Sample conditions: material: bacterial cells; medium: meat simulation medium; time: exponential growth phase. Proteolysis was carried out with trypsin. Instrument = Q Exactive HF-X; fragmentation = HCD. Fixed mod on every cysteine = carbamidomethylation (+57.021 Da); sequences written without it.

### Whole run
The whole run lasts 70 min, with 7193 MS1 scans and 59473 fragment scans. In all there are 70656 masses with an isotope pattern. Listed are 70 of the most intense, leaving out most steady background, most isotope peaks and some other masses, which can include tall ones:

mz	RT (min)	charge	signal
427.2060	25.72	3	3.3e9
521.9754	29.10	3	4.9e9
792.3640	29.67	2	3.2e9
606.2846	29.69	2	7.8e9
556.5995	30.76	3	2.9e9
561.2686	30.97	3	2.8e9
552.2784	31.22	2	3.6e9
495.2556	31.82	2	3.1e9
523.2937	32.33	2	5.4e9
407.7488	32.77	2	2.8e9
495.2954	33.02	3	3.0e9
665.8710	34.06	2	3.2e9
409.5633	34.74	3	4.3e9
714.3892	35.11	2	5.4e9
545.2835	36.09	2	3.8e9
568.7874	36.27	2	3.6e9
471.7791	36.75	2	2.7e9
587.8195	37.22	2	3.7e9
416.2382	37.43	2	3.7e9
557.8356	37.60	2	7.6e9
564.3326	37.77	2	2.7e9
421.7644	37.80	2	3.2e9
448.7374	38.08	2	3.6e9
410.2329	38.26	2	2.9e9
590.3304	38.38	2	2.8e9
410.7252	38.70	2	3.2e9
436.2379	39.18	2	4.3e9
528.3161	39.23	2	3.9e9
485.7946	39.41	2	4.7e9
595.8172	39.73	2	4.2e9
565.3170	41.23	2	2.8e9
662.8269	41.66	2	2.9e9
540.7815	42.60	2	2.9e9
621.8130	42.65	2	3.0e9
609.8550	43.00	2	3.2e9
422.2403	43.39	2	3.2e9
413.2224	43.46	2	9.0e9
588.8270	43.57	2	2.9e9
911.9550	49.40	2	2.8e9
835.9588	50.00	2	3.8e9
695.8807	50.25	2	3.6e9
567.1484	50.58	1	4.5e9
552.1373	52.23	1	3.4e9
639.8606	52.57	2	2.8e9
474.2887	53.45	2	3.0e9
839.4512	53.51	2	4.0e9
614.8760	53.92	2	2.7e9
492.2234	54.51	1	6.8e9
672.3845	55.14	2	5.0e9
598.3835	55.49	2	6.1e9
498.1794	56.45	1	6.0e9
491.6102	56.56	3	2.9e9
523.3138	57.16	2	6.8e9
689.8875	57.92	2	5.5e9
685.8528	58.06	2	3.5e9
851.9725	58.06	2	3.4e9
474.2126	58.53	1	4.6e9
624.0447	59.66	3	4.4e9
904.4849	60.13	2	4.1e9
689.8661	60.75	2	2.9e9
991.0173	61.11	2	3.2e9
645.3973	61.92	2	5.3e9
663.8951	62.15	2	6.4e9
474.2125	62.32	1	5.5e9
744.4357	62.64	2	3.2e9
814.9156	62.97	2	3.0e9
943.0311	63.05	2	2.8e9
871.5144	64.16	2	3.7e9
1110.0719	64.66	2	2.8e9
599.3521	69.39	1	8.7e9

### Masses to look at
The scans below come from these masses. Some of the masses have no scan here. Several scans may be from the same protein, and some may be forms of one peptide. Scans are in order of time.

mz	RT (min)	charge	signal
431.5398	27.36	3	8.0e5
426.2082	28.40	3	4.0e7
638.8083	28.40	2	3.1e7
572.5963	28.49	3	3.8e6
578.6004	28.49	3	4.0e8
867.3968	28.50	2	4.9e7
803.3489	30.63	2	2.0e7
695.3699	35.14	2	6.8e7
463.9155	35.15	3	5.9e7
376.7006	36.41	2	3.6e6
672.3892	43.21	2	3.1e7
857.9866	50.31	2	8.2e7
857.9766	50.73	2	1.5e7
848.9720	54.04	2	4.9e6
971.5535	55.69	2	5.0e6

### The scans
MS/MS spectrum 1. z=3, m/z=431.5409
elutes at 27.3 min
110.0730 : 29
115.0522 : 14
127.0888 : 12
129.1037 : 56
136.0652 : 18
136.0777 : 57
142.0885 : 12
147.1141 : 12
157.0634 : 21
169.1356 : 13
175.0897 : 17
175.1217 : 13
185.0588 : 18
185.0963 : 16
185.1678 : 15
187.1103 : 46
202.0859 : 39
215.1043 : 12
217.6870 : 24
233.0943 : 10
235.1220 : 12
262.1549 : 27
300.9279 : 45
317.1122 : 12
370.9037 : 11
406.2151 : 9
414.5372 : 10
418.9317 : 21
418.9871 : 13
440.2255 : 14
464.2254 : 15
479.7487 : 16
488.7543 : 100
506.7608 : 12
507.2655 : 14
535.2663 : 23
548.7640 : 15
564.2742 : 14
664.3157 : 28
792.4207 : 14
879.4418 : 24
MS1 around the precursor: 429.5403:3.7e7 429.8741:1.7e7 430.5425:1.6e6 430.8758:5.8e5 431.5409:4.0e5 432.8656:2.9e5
Possible sequences: {"SNDPSKEAW(ox)SR": 0.90}
Protein: LysM domain-containing protein (CKN69_10475, A0A7Z8CXA0)
What each peak is:
* 175.12 = y1
* 185.06 = b2-NH3
* 202.09 = b2
* 262.15 = y2
* 317.11 = b3
* 440.23 = y7 2+
* 464.23 = y3
* 479.75 = y8-H2O 2+
* 488.75 = y8 2+
* 535.27 = y4
* 664.32 = y5
* 792.42 = y6
* 879.44 = y7

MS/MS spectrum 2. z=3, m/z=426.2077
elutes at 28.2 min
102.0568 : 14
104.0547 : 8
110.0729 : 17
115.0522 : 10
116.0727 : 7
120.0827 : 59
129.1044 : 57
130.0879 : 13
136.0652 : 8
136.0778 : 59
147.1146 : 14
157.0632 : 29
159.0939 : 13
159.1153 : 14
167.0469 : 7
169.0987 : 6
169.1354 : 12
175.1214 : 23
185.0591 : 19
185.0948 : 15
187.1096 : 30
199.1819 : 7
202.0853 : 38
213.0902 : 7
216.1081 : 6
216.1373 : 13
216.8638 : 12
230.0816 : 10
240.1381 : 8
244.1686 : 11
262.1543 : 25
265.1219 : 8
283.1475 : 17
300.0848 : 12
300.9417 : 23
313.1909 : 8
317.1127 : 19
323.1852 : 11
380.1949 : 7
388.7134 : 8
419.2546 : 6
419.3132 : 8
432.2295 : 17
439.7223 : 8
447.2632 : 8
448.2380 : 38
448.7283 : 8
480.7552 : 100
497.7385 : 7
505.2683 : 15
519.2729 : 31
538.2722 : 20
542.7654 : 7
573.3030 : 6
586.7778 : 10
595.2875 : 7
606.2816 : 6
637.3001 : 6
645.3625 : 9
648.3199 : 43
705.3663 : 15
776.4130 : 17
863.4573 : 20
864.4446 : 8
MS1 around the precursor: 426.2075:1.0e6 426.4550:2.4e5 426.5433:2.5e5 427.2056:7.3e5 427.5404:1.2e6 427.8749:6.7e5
Compared with scan 1, this peptide measures about 16.00 Da lighter. The peaks in common include that scan's b2, b3, y1 and y2. Moved by the same mass, divided by the ion's charge: scan 1's y4 to 519.27, y5 to 648.32, y6 to 776.41, y7 to 863.46, y7 2+ to 432.23.
Possible sequences: {"SNDPSKEAWSR": 0.99}
Protein: LysM domain-containing protein (CKN69_10475, A0A7Z8CXA0)
What each peak is:
* 102.06 = imm(E)
* 159.09 = imm(W)
* 175.12 = y1
* 185.06 = b2-NH3
* 185.09 = int. PS
* 202.09 = b2
* 213.09 = int. DP
* 216.11 = y3-NH3 2+
* 216.14 = int. SK
* 230.08 = int. ND
* 262.15 = y2
* 300.08 = b3-NH3
* 313.19 = int. PSK
* 317.11 = b3
* 380.19 = y6-NH3 2+
* 388.71 = y6 2+
* 432.23 = y7 2+
* 448.24 = y3
* 480.76 = y8 2+
* 519.27 = y4
* 538.27 = y9 2+
* 586.78 = y10-NH3 2+
* 595.29 = y10 2+
* 648.32 = y5
* 776.41 = y6
* 863.46 = y7

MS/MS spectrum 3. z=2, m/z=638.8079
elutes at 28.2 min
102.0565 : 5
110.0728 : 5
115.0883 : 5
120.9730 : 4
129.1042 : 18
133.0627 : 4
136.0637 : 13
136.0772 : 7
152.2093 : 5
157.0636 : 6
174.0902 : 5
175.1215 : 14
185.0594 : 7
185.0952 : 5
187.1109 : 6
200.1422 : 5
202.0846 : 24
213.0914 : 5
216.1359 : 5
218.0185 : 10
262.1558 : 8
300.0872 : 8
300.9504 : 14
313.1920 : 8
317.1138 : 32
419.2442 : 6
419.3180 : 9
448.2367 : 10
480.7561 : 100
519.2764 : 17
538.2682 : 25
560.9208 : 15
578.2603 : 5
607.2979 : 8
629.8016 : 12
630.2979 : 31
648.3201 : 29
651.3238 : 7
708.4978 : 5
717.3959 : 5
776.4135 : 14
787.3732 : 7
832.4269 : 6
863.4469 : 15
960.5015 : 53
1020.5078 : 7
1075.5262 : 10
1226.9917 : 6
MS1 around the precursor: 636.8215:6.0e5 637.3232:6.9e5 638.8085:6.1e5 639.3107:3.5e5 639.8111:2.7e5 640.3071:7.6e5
The same neutral mass as scan 2, at another charge and at about the same time. The peaks in common include scan 2's y2, y3, y4, y5, y6, y7, y8 2+ and y9 2+.
Possible sequences: {"SNDPSKEAWSR": 0.99}
Protein: LysM domain-containing protein (CKN69_10475, A0A7Z8CXA0)
What each peak is:
* 102.06 = imm(E)
* 174.09 = a2
* 175.12 = y1
* 185.06 = b2-NH3
* 185.10 = int. PS
* 202.08 = b2
* 213.09 = int. DP
* 216.14 = int. SK
* 262.16 = y2
* 300.09 = b3-NH3
* 313.19 = int. PSK
* 317.11 = b3
* 448.24 = y3
* 480.76 = y8 2+
* 519.28 = y4
* 538.27 = y9 2+
* 629.80 = parent-H2O 2+
* 630.30 = parent-NH3 2+
* 648.32 = y5
* 776.41 = y6
* 863.45 = y7
* 960.50 = y8
* 1075.53 = y9

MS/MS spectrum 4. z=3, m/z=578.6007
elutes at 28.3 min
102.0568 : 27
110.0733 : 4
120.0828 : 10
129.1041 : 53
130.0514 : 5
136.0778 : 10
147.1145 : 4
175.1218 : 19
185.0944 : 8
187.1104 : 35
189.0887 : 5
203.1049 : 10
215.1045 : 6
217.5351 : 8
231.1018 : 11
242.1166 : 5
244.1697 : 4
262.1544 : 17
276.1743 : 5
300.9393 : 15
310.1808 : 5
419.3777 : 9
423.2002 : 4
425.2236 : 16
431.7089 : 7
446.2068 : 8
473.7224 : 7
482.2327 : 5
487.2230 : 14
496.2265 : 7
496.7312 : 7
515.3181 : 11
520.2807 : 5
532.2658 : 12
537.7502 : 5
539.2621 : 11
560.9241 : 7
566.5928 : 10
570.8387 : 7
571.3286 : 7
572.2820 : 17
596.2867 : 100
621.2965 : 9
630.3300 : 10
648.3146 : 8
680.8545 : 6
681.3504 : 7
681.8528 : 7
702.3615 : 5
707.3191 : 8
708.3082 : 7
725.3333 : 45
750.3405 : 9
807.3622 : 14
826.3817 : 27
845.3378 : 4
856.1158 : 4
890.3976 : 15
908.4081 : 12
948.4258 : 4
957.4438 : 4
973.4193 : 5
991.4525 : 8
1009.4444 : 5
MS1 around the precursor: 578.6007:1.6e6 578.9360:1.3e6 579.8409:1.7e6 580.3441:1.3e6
Possible sequences: {"KFSEEEGTTEGNYSR": 0.99}
Protein: LysM domain-containing protein (CKN69_10475, A0A7Z8CXA0)
What each peak is:
* 102.06 = imm(E)
* 120.08 = imm(F)
* 136.08 = imm(Y)
* 175.12 = y1
* 185.09 = int. TT-H2O
* 203.10 = int. TT
* 231.10 = int. TE
* 262.15 = y2
* 276.17 = b2
* 425.22 = y3
* 496.23 = b9-H2O 2+
* 496.73 = b9-H2O 2+ iso1
* 539.26 = y4
* 596.29 = y5
* 621.30 = b5
* 707.32 = y6-H2O
* 708.31 = y6-NH3
* 725.33 = y6
* 750.34 = b6
* 807.36 = b7
* 826.38 = y7
* 890.40 = b8-H2O
* 908.41 = b8
* 991.45 = b9-H2O

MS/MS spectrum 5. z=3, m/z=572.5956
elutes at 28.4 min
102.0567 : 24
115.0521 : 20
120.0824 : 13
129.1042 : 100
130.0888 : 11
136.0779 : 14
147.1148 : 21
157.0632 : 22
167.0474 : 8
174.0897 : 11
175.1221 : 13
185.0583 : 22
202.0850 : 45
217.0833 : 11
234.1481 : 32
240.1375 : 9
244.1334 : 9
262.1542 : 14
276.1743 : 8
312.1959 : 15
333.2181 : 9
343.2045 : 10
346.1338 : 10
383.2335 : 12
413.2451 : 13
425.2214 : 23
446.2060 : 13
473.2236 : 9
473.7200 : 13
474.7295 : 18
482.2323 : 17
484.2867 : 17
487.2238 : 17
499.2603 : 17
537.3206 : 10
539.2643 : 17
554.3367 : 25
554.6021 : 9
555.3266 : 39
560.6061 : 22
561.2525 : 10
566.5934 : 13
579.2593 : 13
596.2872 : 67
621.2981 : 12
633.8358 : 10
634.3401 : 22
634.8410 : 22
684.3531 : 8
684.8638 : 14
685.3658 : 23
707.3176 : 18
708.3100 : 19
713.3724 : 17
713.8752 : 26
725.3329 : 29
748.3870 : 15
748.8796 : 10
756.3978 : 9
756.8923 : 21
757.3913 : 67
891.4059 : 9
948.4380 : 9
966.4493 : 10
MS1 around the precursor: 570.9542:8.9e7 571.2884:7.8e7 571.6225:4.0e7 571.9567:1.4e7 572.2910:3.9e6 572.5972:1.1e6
Possible sequences: {"KFSEEEGT(-h2o)TEGNYSR": 0.45, "KFSEEEGTT(-h2o)EGNYSR": 0.40}
Localization is not certain.
Protein: LysM domain-containing protein (CKN69_10475, A0A7Z8CXA0)
What each peak is (first sequence):
* 102.06 = imm(E)
* 120.08 = imm(F)
* 136.08 = imm(Y)
* 175.12 = y1
* 262.15 = y2
* 276.17 = b2
* 425.22 = y3
* 446.21 = y8-H2O 2+
* 487.22 = b9-H2O 2+
* 539.26 = y4
* 566.59 = parent-H2O 3+
* 579.26 = y5-NH3
* 596.29 = y5
* 621.30 = b5
* 707.32 = y6-H2O
* 708.31 = y6-NH3
* 725.33 = y6
* 891.41 = y8-H2O
* 948.44 = y9-H2O
* 966.45 = y9

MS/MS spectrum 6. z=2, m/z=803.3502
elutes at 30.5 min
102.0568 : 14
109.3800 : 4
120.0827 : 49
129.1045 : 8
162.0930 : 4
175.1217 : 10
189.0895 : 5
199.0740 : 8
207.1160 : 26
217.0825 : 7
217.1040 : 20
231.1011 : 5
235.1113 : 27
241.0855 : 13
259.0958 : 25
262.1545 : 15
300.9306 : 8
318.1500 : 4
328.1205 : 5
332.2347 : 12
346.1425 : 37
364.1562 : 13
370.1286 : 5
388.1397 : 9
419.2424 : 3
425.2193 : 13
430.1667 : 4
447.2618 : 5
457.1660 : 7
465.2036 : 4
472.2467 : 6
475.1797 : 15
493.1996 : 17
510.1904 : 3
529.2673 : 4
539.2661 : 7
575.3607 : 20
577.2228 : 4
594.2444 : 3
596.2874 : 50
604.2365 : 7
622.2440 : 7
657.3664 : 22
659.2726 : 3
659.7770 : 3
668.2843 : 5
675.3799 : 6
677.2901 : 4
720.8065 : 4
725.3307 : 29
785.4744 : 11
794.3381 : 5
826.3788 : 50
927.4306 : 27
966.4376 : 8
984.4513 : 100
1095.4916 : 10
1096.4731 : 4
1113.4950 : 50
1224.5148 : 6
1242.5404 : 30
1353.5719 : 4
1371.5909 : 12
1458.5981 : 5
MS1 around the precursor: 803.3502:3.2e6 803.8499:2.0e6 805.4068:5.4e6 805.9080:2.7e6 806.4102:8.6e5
Relative to scan 4, this peptide measures about 128.09 Da lighter. Shared peaks include scan 4's y1, y2, y3, y4, y5, y6 and y7. Shifted by that mass: scan 4's b5 to 493.20 (b4 here), b6 to 622.24 (b5 here).
Possible sequences: {"FSEEEGTTEGNYSR": 0.99}
Protein: LysM domain-containing protein (CKN69_10475, A0A7Z8CXA0)
What each peak is:
* 102.06 = imm(E)
* 120.08 = imm(F)
* 175.12 = y1
* 207.12 = a2
* 231.10 = int. TE
* 235.11 = b2
* 241.09 = int. EE-H2O
* 259.10 = int. EE
* 262.15 = y2
* 346.14 = b3-H2O
* 364.16 = b3
* 370.13 = int. EEE-H2O
* 388.14 = int. EEE
* 425.22 = y3
* 465.20 = a4
* 493.20 = b4
* 539.27 = y4
* 594.24 = a5
* 596.29 = y5
* 604.24 = b5-H2O
* 622.24 = b5
* 677.29 = y12-H2O 2+
* 720.81 = y13-H2O 2+
* 725.33 = y6
* 794.34 = parent-H2O 2+
* 826.38 = y7
* 927.43 = y8
* 966.44 = y9-H2O
* 984.45 = y9
* 1095.49 = y10-H2O
* 1096.47 = y10-NH3
* 1113.50 = y10
* 1242.54 = y11
* 1353.57 = y12-H2O
* 1371.59 = y12

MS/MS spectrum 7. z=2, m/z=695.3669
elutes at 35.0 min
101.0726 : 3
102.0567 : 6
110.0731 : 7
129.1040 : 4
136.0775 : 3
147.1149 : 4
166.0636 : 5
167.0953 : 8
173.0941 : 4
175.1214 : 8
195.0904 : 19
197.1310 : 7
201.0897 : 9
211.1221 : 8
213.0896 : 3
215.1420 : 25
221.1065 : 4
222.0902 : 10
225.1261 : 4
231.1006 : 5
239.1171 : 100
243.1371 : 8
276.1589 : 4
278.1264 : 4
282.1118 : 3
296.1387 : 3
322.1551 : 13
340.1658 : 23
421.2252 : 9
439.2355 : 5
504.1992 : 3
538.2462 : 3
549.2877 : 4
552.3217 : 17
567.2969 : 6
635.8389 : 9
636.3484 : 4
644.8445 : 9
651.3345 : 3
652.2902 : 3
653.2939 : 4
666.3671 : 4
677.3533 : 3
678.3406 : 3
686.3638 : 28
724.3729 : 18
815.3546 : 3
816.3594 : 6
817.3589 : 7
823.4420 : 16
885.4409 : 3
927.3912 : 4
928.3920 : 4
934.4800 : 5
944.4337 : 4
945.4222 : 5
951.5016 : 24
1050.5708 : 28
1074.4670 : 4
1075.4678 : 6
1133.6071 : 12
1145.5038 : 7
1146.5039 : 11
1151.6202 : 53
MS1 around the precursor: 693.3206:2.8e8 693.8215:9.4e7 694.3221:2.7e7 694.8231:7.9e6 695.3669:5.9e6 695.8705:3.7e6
Possible sequences: {"THTVQVGDTLYR": 0.99}
Protein: LysM domain-containing protein (CKN69_10475, A0A7Z8CXA0)
What each peak is:
* 101.07 = imm(Q)
* 110.07 = imm(H)
* 136.08 = imm(Y)
* 175.12 = y1
* 197.13 = int. TL-H2O
* 211.12 = a2
* 215.14 = int. TL
* 221.11 = b2-H2O
* 239.12 = b2
* 322.16 = b3-H2O
* 340.17 = b3
* 421.23 = b4-H2O
* 439.24 = b4
* 549.29 = b5-H2O
* 552.32 = y4
* 567.30 = b5
* 635.84 = y11-H2O 2+
* 644.84 = y11 2+
* 666.37 = b6
* 686.36 = parent-H2O 2+
* 724.37 = y6
* 823.44 = y7
* 934.48 = y8-NH3
* 951.50 = y8
* 1050.57 = y9
* 1133.61 = y10-H2O
* 1151.62 = y10

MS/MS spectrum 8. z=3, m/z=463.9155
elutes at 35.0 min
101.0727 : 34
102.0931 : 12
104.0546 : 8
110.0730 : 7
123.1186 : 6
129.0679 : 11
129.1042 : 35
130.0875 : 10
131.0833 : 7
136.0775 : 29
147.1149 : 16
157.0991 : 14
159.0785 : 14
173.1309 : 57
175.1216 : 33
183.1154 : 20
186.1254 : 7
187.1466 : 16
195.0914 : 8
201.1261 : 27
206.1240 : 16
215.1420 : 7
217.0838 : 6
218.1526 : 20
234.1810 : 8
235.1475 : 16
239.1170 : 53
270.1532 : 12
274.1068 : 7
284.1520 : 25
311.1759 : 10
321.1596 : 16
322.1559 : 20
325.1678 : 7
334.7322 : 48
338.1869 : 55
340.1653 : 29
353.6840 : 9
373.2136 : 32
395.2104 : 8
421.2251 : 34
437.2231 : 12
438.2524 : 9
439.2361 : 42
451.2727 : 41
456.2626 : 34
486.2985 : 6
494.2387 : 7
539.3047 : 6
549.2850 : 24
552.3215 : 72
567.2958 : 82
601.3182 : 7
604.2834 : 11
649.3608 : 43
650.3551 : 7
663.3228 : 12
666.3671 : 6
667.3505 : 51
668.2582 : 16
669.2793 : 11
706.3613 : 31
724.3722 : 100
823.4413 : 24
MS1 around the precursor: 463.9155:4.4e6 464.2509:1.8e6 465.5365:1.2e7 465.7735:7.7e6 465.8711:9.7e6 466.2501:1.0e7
The same neutral mass as scan 7, at another charge and at about the same time. Shared peaks include that scan's b3, b4, b5, b6, y1, y4, y6 and y7.
Possible sequences: {"THTVQVGDTLYR": 0.99}
Protein: LysM domain-containing protein (CKN69_10475, A0A7Z8CXA0)
What each peak is:
* 101.07 = imm(Q)
* 110.07 = imm(H)
* 129.10 = int. VG-CO
* 136.08 = imm(Y)
* 157.10 = int. VG
* 173.13 = int. TV-CO
* 175.12 = y1
* 183.12 = int. TV-H2O
* 187.15 = int. TL-CO
* 201.13 = int. TV
* 215.14 = int. TL
* 217.08 = int. DT
* 239.12 = b2
* 274.11 = int. GDT
* 284.15 = b5 2+
* 321.16 = y2-NH3
* 322.16 = b3-H2O
* 338.19 = y2
* 340.17 = b3
* 353.68 = b7-NH3 2+
* 421.23 = b4-H2O
* 439.24 = b4
* 451.27 = y3
* 539.30 = a5
* 549.29 = b5-H2O
* 552.32 = y4
* 567.30 = b5
* 666.37 = b6
* 667.35 = y5
* 706.36 = b7-NH3
* 724.37 = y6
* 823.44 = y7

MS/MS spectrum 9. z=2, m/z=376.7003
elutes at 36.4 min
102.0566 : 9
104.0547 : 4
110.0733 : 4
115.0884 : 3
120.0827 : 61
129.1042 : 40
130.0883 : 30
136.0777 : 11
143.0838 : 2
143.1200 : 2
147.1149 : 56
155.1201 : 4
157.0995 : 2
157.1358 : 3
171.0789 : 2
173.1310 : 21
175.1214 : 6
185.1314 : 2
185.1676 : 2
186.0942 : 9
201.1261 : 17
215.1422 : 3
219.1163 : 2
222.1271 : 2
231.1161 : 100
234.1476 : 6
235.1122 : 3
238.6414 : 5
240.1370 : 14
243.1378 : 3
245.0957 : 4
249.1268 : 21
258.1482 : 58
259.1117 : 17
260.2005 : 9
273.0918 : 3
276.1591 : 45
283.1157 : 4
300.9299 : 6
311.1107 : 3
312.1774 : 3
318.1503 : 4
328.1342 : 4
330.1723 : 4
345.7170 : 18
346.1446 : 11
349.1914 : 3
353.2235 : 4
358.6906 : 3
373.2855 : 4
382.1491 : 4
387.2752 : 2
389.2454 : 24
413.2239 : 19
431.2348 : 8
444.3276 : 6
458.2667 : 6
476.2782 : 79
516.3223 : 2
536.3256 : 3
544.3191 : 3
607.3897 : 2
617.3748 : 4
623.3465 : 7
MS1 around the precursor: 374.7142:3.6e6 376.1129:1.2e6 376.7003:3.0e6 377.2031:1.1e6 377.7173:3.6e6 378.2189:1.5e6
Possible sequences: none found

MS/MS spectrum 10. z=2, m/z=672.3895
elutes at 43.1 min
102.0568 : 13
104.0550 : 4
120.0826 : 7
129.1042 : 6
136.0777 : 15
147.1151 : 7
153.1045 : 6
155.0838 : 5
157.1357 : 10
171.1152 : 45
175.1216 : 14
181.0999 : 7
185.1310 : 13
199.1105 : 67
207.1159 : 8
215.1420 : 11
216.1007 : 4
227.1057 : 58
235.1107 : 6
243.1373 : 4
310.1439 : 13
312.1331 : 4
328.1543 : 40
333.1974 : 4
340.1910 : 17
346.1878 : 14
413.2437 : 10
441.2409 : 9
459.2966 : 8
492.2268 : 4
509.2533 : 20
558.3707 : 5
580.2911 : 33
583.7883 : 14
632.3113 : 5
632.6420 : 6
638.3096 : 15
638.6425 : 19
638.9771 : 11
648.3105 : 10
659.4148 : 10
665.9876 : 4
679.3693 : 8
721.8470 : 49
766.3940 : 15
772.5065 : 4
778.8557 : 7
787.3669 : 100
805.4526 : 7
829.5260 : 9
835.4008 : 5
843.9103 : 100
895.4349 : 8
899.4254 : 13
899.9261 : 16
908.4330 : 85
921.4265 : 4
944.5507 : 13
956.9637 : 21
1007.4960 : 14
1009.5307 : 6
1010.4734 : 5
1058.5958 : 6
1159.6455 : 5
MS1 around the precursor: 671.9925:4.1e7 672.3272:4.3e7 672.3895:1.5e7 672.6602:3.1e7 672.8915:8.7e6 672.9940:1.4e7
Possible sequences: {"IATNN(deam)GLTVAQLK": 0.90}
Protein: LysM domain-containing protein (CKN69_10475, A0A7Z8CXA0)
What each peak is:
* 129.10 = y1-H2O
* 147.12 = y1
* 157.14 = a2
* 185.13 = b2
* 459.30 = y4
* 558.37 = y5
* 659.41 = y6
* 772.51 = y7
* 829.53 = y8
* 944.55 = y9
* 1058.60 = y10
* 1159.65 = y11

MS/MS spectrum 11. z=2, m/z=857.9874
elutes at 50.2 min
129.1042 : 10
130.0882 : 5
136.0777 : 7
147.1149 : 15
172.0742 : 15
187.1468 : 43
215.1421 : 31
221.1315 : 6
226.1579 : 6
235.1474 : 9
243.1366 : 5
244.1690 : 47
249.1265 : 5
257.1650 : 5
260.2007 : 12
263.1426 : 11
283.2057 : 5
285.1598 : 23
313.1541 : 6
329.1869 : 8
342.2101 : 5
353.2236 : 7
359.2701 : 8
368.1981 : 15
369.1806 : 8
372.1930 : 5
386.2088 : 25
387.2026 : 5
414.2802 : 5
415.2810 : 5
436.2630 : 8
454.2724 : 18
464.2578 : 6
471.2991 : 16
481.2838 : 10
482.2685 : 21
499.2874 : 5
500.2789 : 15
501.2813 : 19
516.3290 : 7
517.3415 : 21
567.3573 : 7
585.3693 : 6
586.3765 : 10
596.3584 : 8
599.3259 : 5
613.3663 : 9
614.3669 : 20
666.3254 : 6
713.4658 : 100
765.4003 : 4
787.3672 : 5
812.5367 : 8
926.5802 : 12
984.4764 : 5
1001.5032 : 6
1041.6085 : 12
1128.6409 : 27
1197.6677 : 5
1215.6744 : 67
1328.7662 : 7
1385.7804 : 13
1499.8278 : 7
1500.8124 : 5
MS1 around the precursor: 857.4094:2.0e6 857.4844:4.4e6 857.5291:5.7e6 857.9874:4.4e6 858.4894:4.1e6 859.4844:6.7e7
Possible sequences: {"TLNGLSSDNVPVGTVLK with an M+1 precursor": 0.99}
Protein: LysM domain-containing protein (CKN69_10475, A0A7Z8CXA0)
What each peak is:
* 129.10 = y1-H2O
* 130.09 = y1-NH3
* 147.11 = y1
* 172.07 = int. NG
* 187.15 = a2
* 215.14 = b2
* 260.20 = y2
* 285.16 = int. LNG
* 329.19 = b3
* 353.22 = int. VPVG
* 359.27 = y3
* 368.20 = b4-H2O
* 369.18 = b4-NH3
* 372.19 = int. NGLS
* 386.21 = b4
* 454.27 = int. PVGTV
* 481.28 = b5-H2O
* 482.27 = b5-NH3
* 517.34 = y5
* 567.36 = int. PVGTVL
* 713.47 = y7
* 812.54 = y8
* 926.58 = y9
* 984.48 = b10-NH3
* 1001.50 = b10
* 1041.61 = y10
* 1128.64 = y11
* 1197.67 = y12-H2O
* 1215.67 = y12
* 1328.77 = y13
* 1385.78 = y14
* 1499.83 = y15

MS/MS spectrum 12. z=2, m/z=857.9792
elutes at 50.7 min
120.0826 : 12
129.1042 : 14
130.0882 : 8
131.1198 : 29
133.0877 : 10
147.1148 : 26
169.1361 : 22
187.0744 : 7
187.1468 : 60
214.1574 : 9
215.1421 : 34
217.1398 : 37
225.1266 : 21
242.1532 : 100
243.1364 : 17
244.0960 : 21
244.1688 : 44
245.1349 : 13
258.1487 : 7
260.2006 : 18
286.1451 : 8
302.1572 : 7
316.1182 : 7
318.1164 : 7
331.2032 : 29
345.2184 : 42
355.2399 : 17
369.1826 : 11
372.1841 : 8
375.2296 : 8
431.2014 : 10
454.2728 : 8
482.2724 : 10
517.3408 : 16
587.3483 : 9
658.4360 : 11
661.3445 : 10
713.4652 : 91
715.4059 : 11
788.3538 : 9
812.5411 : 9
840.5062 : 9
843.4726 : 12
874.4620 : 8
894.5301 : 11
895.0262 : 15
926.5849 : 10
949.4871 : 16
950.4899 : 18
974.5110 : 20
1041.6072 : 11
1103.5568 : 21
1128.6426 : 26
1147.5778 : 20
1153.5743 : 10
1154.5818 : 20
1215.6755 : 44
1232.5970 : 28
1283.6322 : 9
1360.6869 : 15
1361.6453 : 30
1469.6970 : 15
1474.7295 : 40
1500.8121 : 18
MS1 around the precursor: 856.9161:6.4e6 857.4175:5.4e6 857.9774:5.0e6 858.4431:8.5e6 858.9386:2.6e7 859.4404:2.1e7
Possible sequences: {"TLN(deam)GLSSDNVPVGTVLK": 0.98}
Protein: LysM domain-containing protein (CKN69_10475, A0A7Z8CXA0)
What each peak is:
* 129.10 = y1-H2O
* 130.09 = y1-NH3
* 147.11 = y1
* 187.15 = a2
* 215.14 = b2
* 258.15 = int. GLS
* 260.20 = y2
* 286.15 = int. LN(deam)G
* 369.18 = b4-H2O
* 454.27 = int. PVGTV
* 482.27 = b5-H2O
* 517.34 = y5
* 713.47 = y7
* 812.54 = y8
* 926.58 = y9
* 1041.61 = y10
* 1128.64 = y11
* 1215.68 = y12
* 1500.81 = y15

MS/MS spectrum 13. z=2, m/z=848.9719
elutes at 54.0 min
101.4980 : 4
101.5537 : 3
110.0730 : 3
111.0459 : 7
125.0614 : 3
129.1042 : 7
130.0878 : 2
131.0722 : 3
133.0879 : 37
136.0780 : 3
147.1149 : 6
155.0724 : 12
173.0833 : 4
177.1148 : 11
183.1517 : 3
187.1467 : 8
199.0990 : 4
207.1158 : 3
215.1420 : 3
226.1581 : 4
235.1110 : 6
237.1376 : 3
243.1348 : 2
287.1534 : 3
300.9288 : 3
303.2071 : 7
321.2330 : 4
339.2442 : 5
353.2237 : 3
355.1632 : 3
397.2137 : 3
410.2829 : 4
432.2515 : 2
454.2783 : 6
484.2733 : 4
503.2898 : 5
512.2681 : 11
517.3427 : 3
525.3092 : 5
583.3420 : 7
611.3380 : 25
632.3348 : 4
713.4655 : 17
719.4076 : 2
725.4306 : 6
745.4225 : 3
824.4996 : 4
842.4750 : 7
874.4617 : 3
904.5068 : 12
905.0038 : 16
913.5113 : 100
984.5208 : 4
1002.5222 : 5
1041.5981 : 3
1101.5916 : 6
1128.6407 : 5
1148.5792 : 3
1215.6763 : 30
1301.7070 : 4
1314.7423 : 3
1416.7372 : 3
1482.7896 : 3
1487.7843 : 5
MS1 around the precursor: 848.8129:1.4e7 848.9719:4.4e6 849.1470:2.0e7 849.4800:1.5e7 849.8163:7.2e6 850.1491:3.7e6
Possible sequences: {"TLN(-nh3)GLSSDNVPVGTVLK": 0.40}
Protein: LysM domain-containing protein (CKN69_10475, A0A7Z8CXA0), if the peptide is right
What each peak is:
* 129.10 = y1-H2O
* 130.09 = y1-NH3
* 147.11 = y1
* 187.15 = a2
* 215.14 = b2
* 517.34 = y5
* 713.47 = y7
* 1128.64 = y11
* 1215.68 = y12
* 1482.79 = y15

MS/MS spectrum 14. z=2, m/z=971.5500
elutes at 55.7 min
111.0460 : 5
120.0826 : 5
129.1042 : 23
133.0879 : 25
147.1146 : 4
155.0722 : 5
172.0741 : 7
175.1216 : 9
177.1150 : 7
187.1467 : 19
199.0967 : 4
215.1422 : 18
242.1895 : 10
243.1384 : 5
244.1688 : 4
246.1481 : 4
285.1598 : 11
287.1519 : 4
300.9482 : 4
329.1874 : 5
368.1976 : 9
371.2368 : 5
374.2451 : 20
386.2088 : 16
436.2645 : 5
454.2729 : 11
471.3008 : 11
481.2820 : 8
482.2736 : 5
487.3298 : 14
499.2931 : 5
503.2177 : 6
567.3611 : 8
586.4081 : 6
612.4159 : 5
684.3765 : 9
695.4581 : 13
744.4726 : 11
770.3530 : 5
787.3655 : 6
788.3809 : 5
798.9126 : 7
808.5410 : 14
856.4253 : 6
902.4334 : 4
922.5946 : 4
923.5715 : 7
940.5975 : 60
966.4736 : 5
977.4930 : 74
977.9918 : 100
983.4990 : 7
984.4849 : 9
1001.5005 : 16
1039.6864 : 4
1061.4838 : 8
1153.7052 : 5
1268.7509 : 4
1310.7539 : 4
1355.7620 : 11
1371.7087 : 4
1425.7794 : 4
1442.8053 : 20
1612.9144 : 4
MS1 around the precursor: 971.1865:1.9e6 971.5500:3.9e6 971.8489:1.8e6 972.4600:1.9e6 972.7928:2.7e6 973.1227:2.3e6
Possible sequences: {"TLNGLSSDNVPVGTVLKLN with an M+1 precursor": 0.99}
Protein: LysM domain-containing protein (CKN69_10475, A0A7Z8CXA0)
What each peak is:
* 187.15 = a2
* 215.14 = b2
* 246.15 = y2
* 285.16 = int. LNG
* 329.19 = b3
* 368.20 = b4-H2O
* 371.24 = int. GTVL
* 374.25 = y3
* 386.21 = b4
* 454.27 = int. PVGTV
* 471.30 = a5
* 481.28 = b5-H2O
* 487.33 = y4
* 499.29 = b5
* 567.36 = int. PVGTVL
* 744.47 = y7
* 902.43 = b9
* 923.57 = y9-NH3
* 940.60 = y9
* 983.50 = b10-H2O
* 984.48 = b10-NH3
* 1001.50 = b10
* 1153.71 = y11
* 1355.76 = y13
* 1425.78 = y14-NH3
* 1442.81 = y14
* 1612.91 = y16

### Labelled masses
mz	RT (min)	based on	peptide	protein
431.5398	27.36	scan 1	SNDPSKEAW(ox)SR	LysM domain-containing protein (A0A7Z8CXA0)
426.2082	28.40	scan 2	SNDPSKEAWSR	LysM domain-containing protein (A0A7Z8CXA0)
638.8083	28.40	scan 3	SNDPSKEAWSR	LysM domain-containing protein (A0A7Z8CXA0)
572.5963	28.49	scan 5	KFSEEEGT(-h2o)TEGNYSR (site uncertain)	LysM domain-containing protein (A0A7Z8CXA0)
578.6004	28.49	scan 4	KFSEEEGTTEGNYSR	LysM domain-containing protein (A0A7Z8CXA0)
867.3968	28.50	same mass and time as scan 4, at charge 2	KFSEEEGTTEGNYSR	LysM domain-containing protein (A0A7Z8CXA0)
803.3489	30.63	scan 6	FSEEEGTTEGNYSR	LysM domain-containing protein (A0A7Z8CXA0)
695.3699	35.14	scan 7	THTVQVGDTLYR	LysM domain-containing protein (A0A7Z8CXA0)
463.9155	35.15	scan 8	THTVQVGDTLYR	LysM domain-containing protein (A0A7Z8CXA0)
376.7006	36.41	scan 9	unassigned	-
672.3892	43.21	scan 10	IATNN(deam)GLTVAQLK	LysM domain-containing protein (A0A7Z8CXA0)
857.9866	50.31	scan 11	TLNGLSSDNVPVGTVLK with an M+1 precursor	LysM domain-containing protein (A0A7Z8CXA0)
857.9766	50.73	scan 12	TLN(deam)GLSSDNVPVGTVLK	LysM domain-containing protein (A0A7Z8CXA0)
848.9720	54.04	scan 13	TLN(-nh3)GLSSDNVPVGTVLK (only a guess)	LysM domain-containing protein (A0A7Z8CXA0), if the peptide is right
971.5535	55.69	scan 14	TLNGLSSDNVPVGTVLKLN with an M+1 precursor	LysM domain-containing protein (A0A7Z8CXA0)

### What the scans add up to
- Scans 1, 2, 3, 4, 5, 6, 7, 8, 10, 11, 12 and 14: 7 peptides of LysM domain-containing protein (CKN69_10475, A0A7Z8CXA0). These scans cover residues 6-31 and 154-197 of its 197 residues. Scan 13 may belong here too.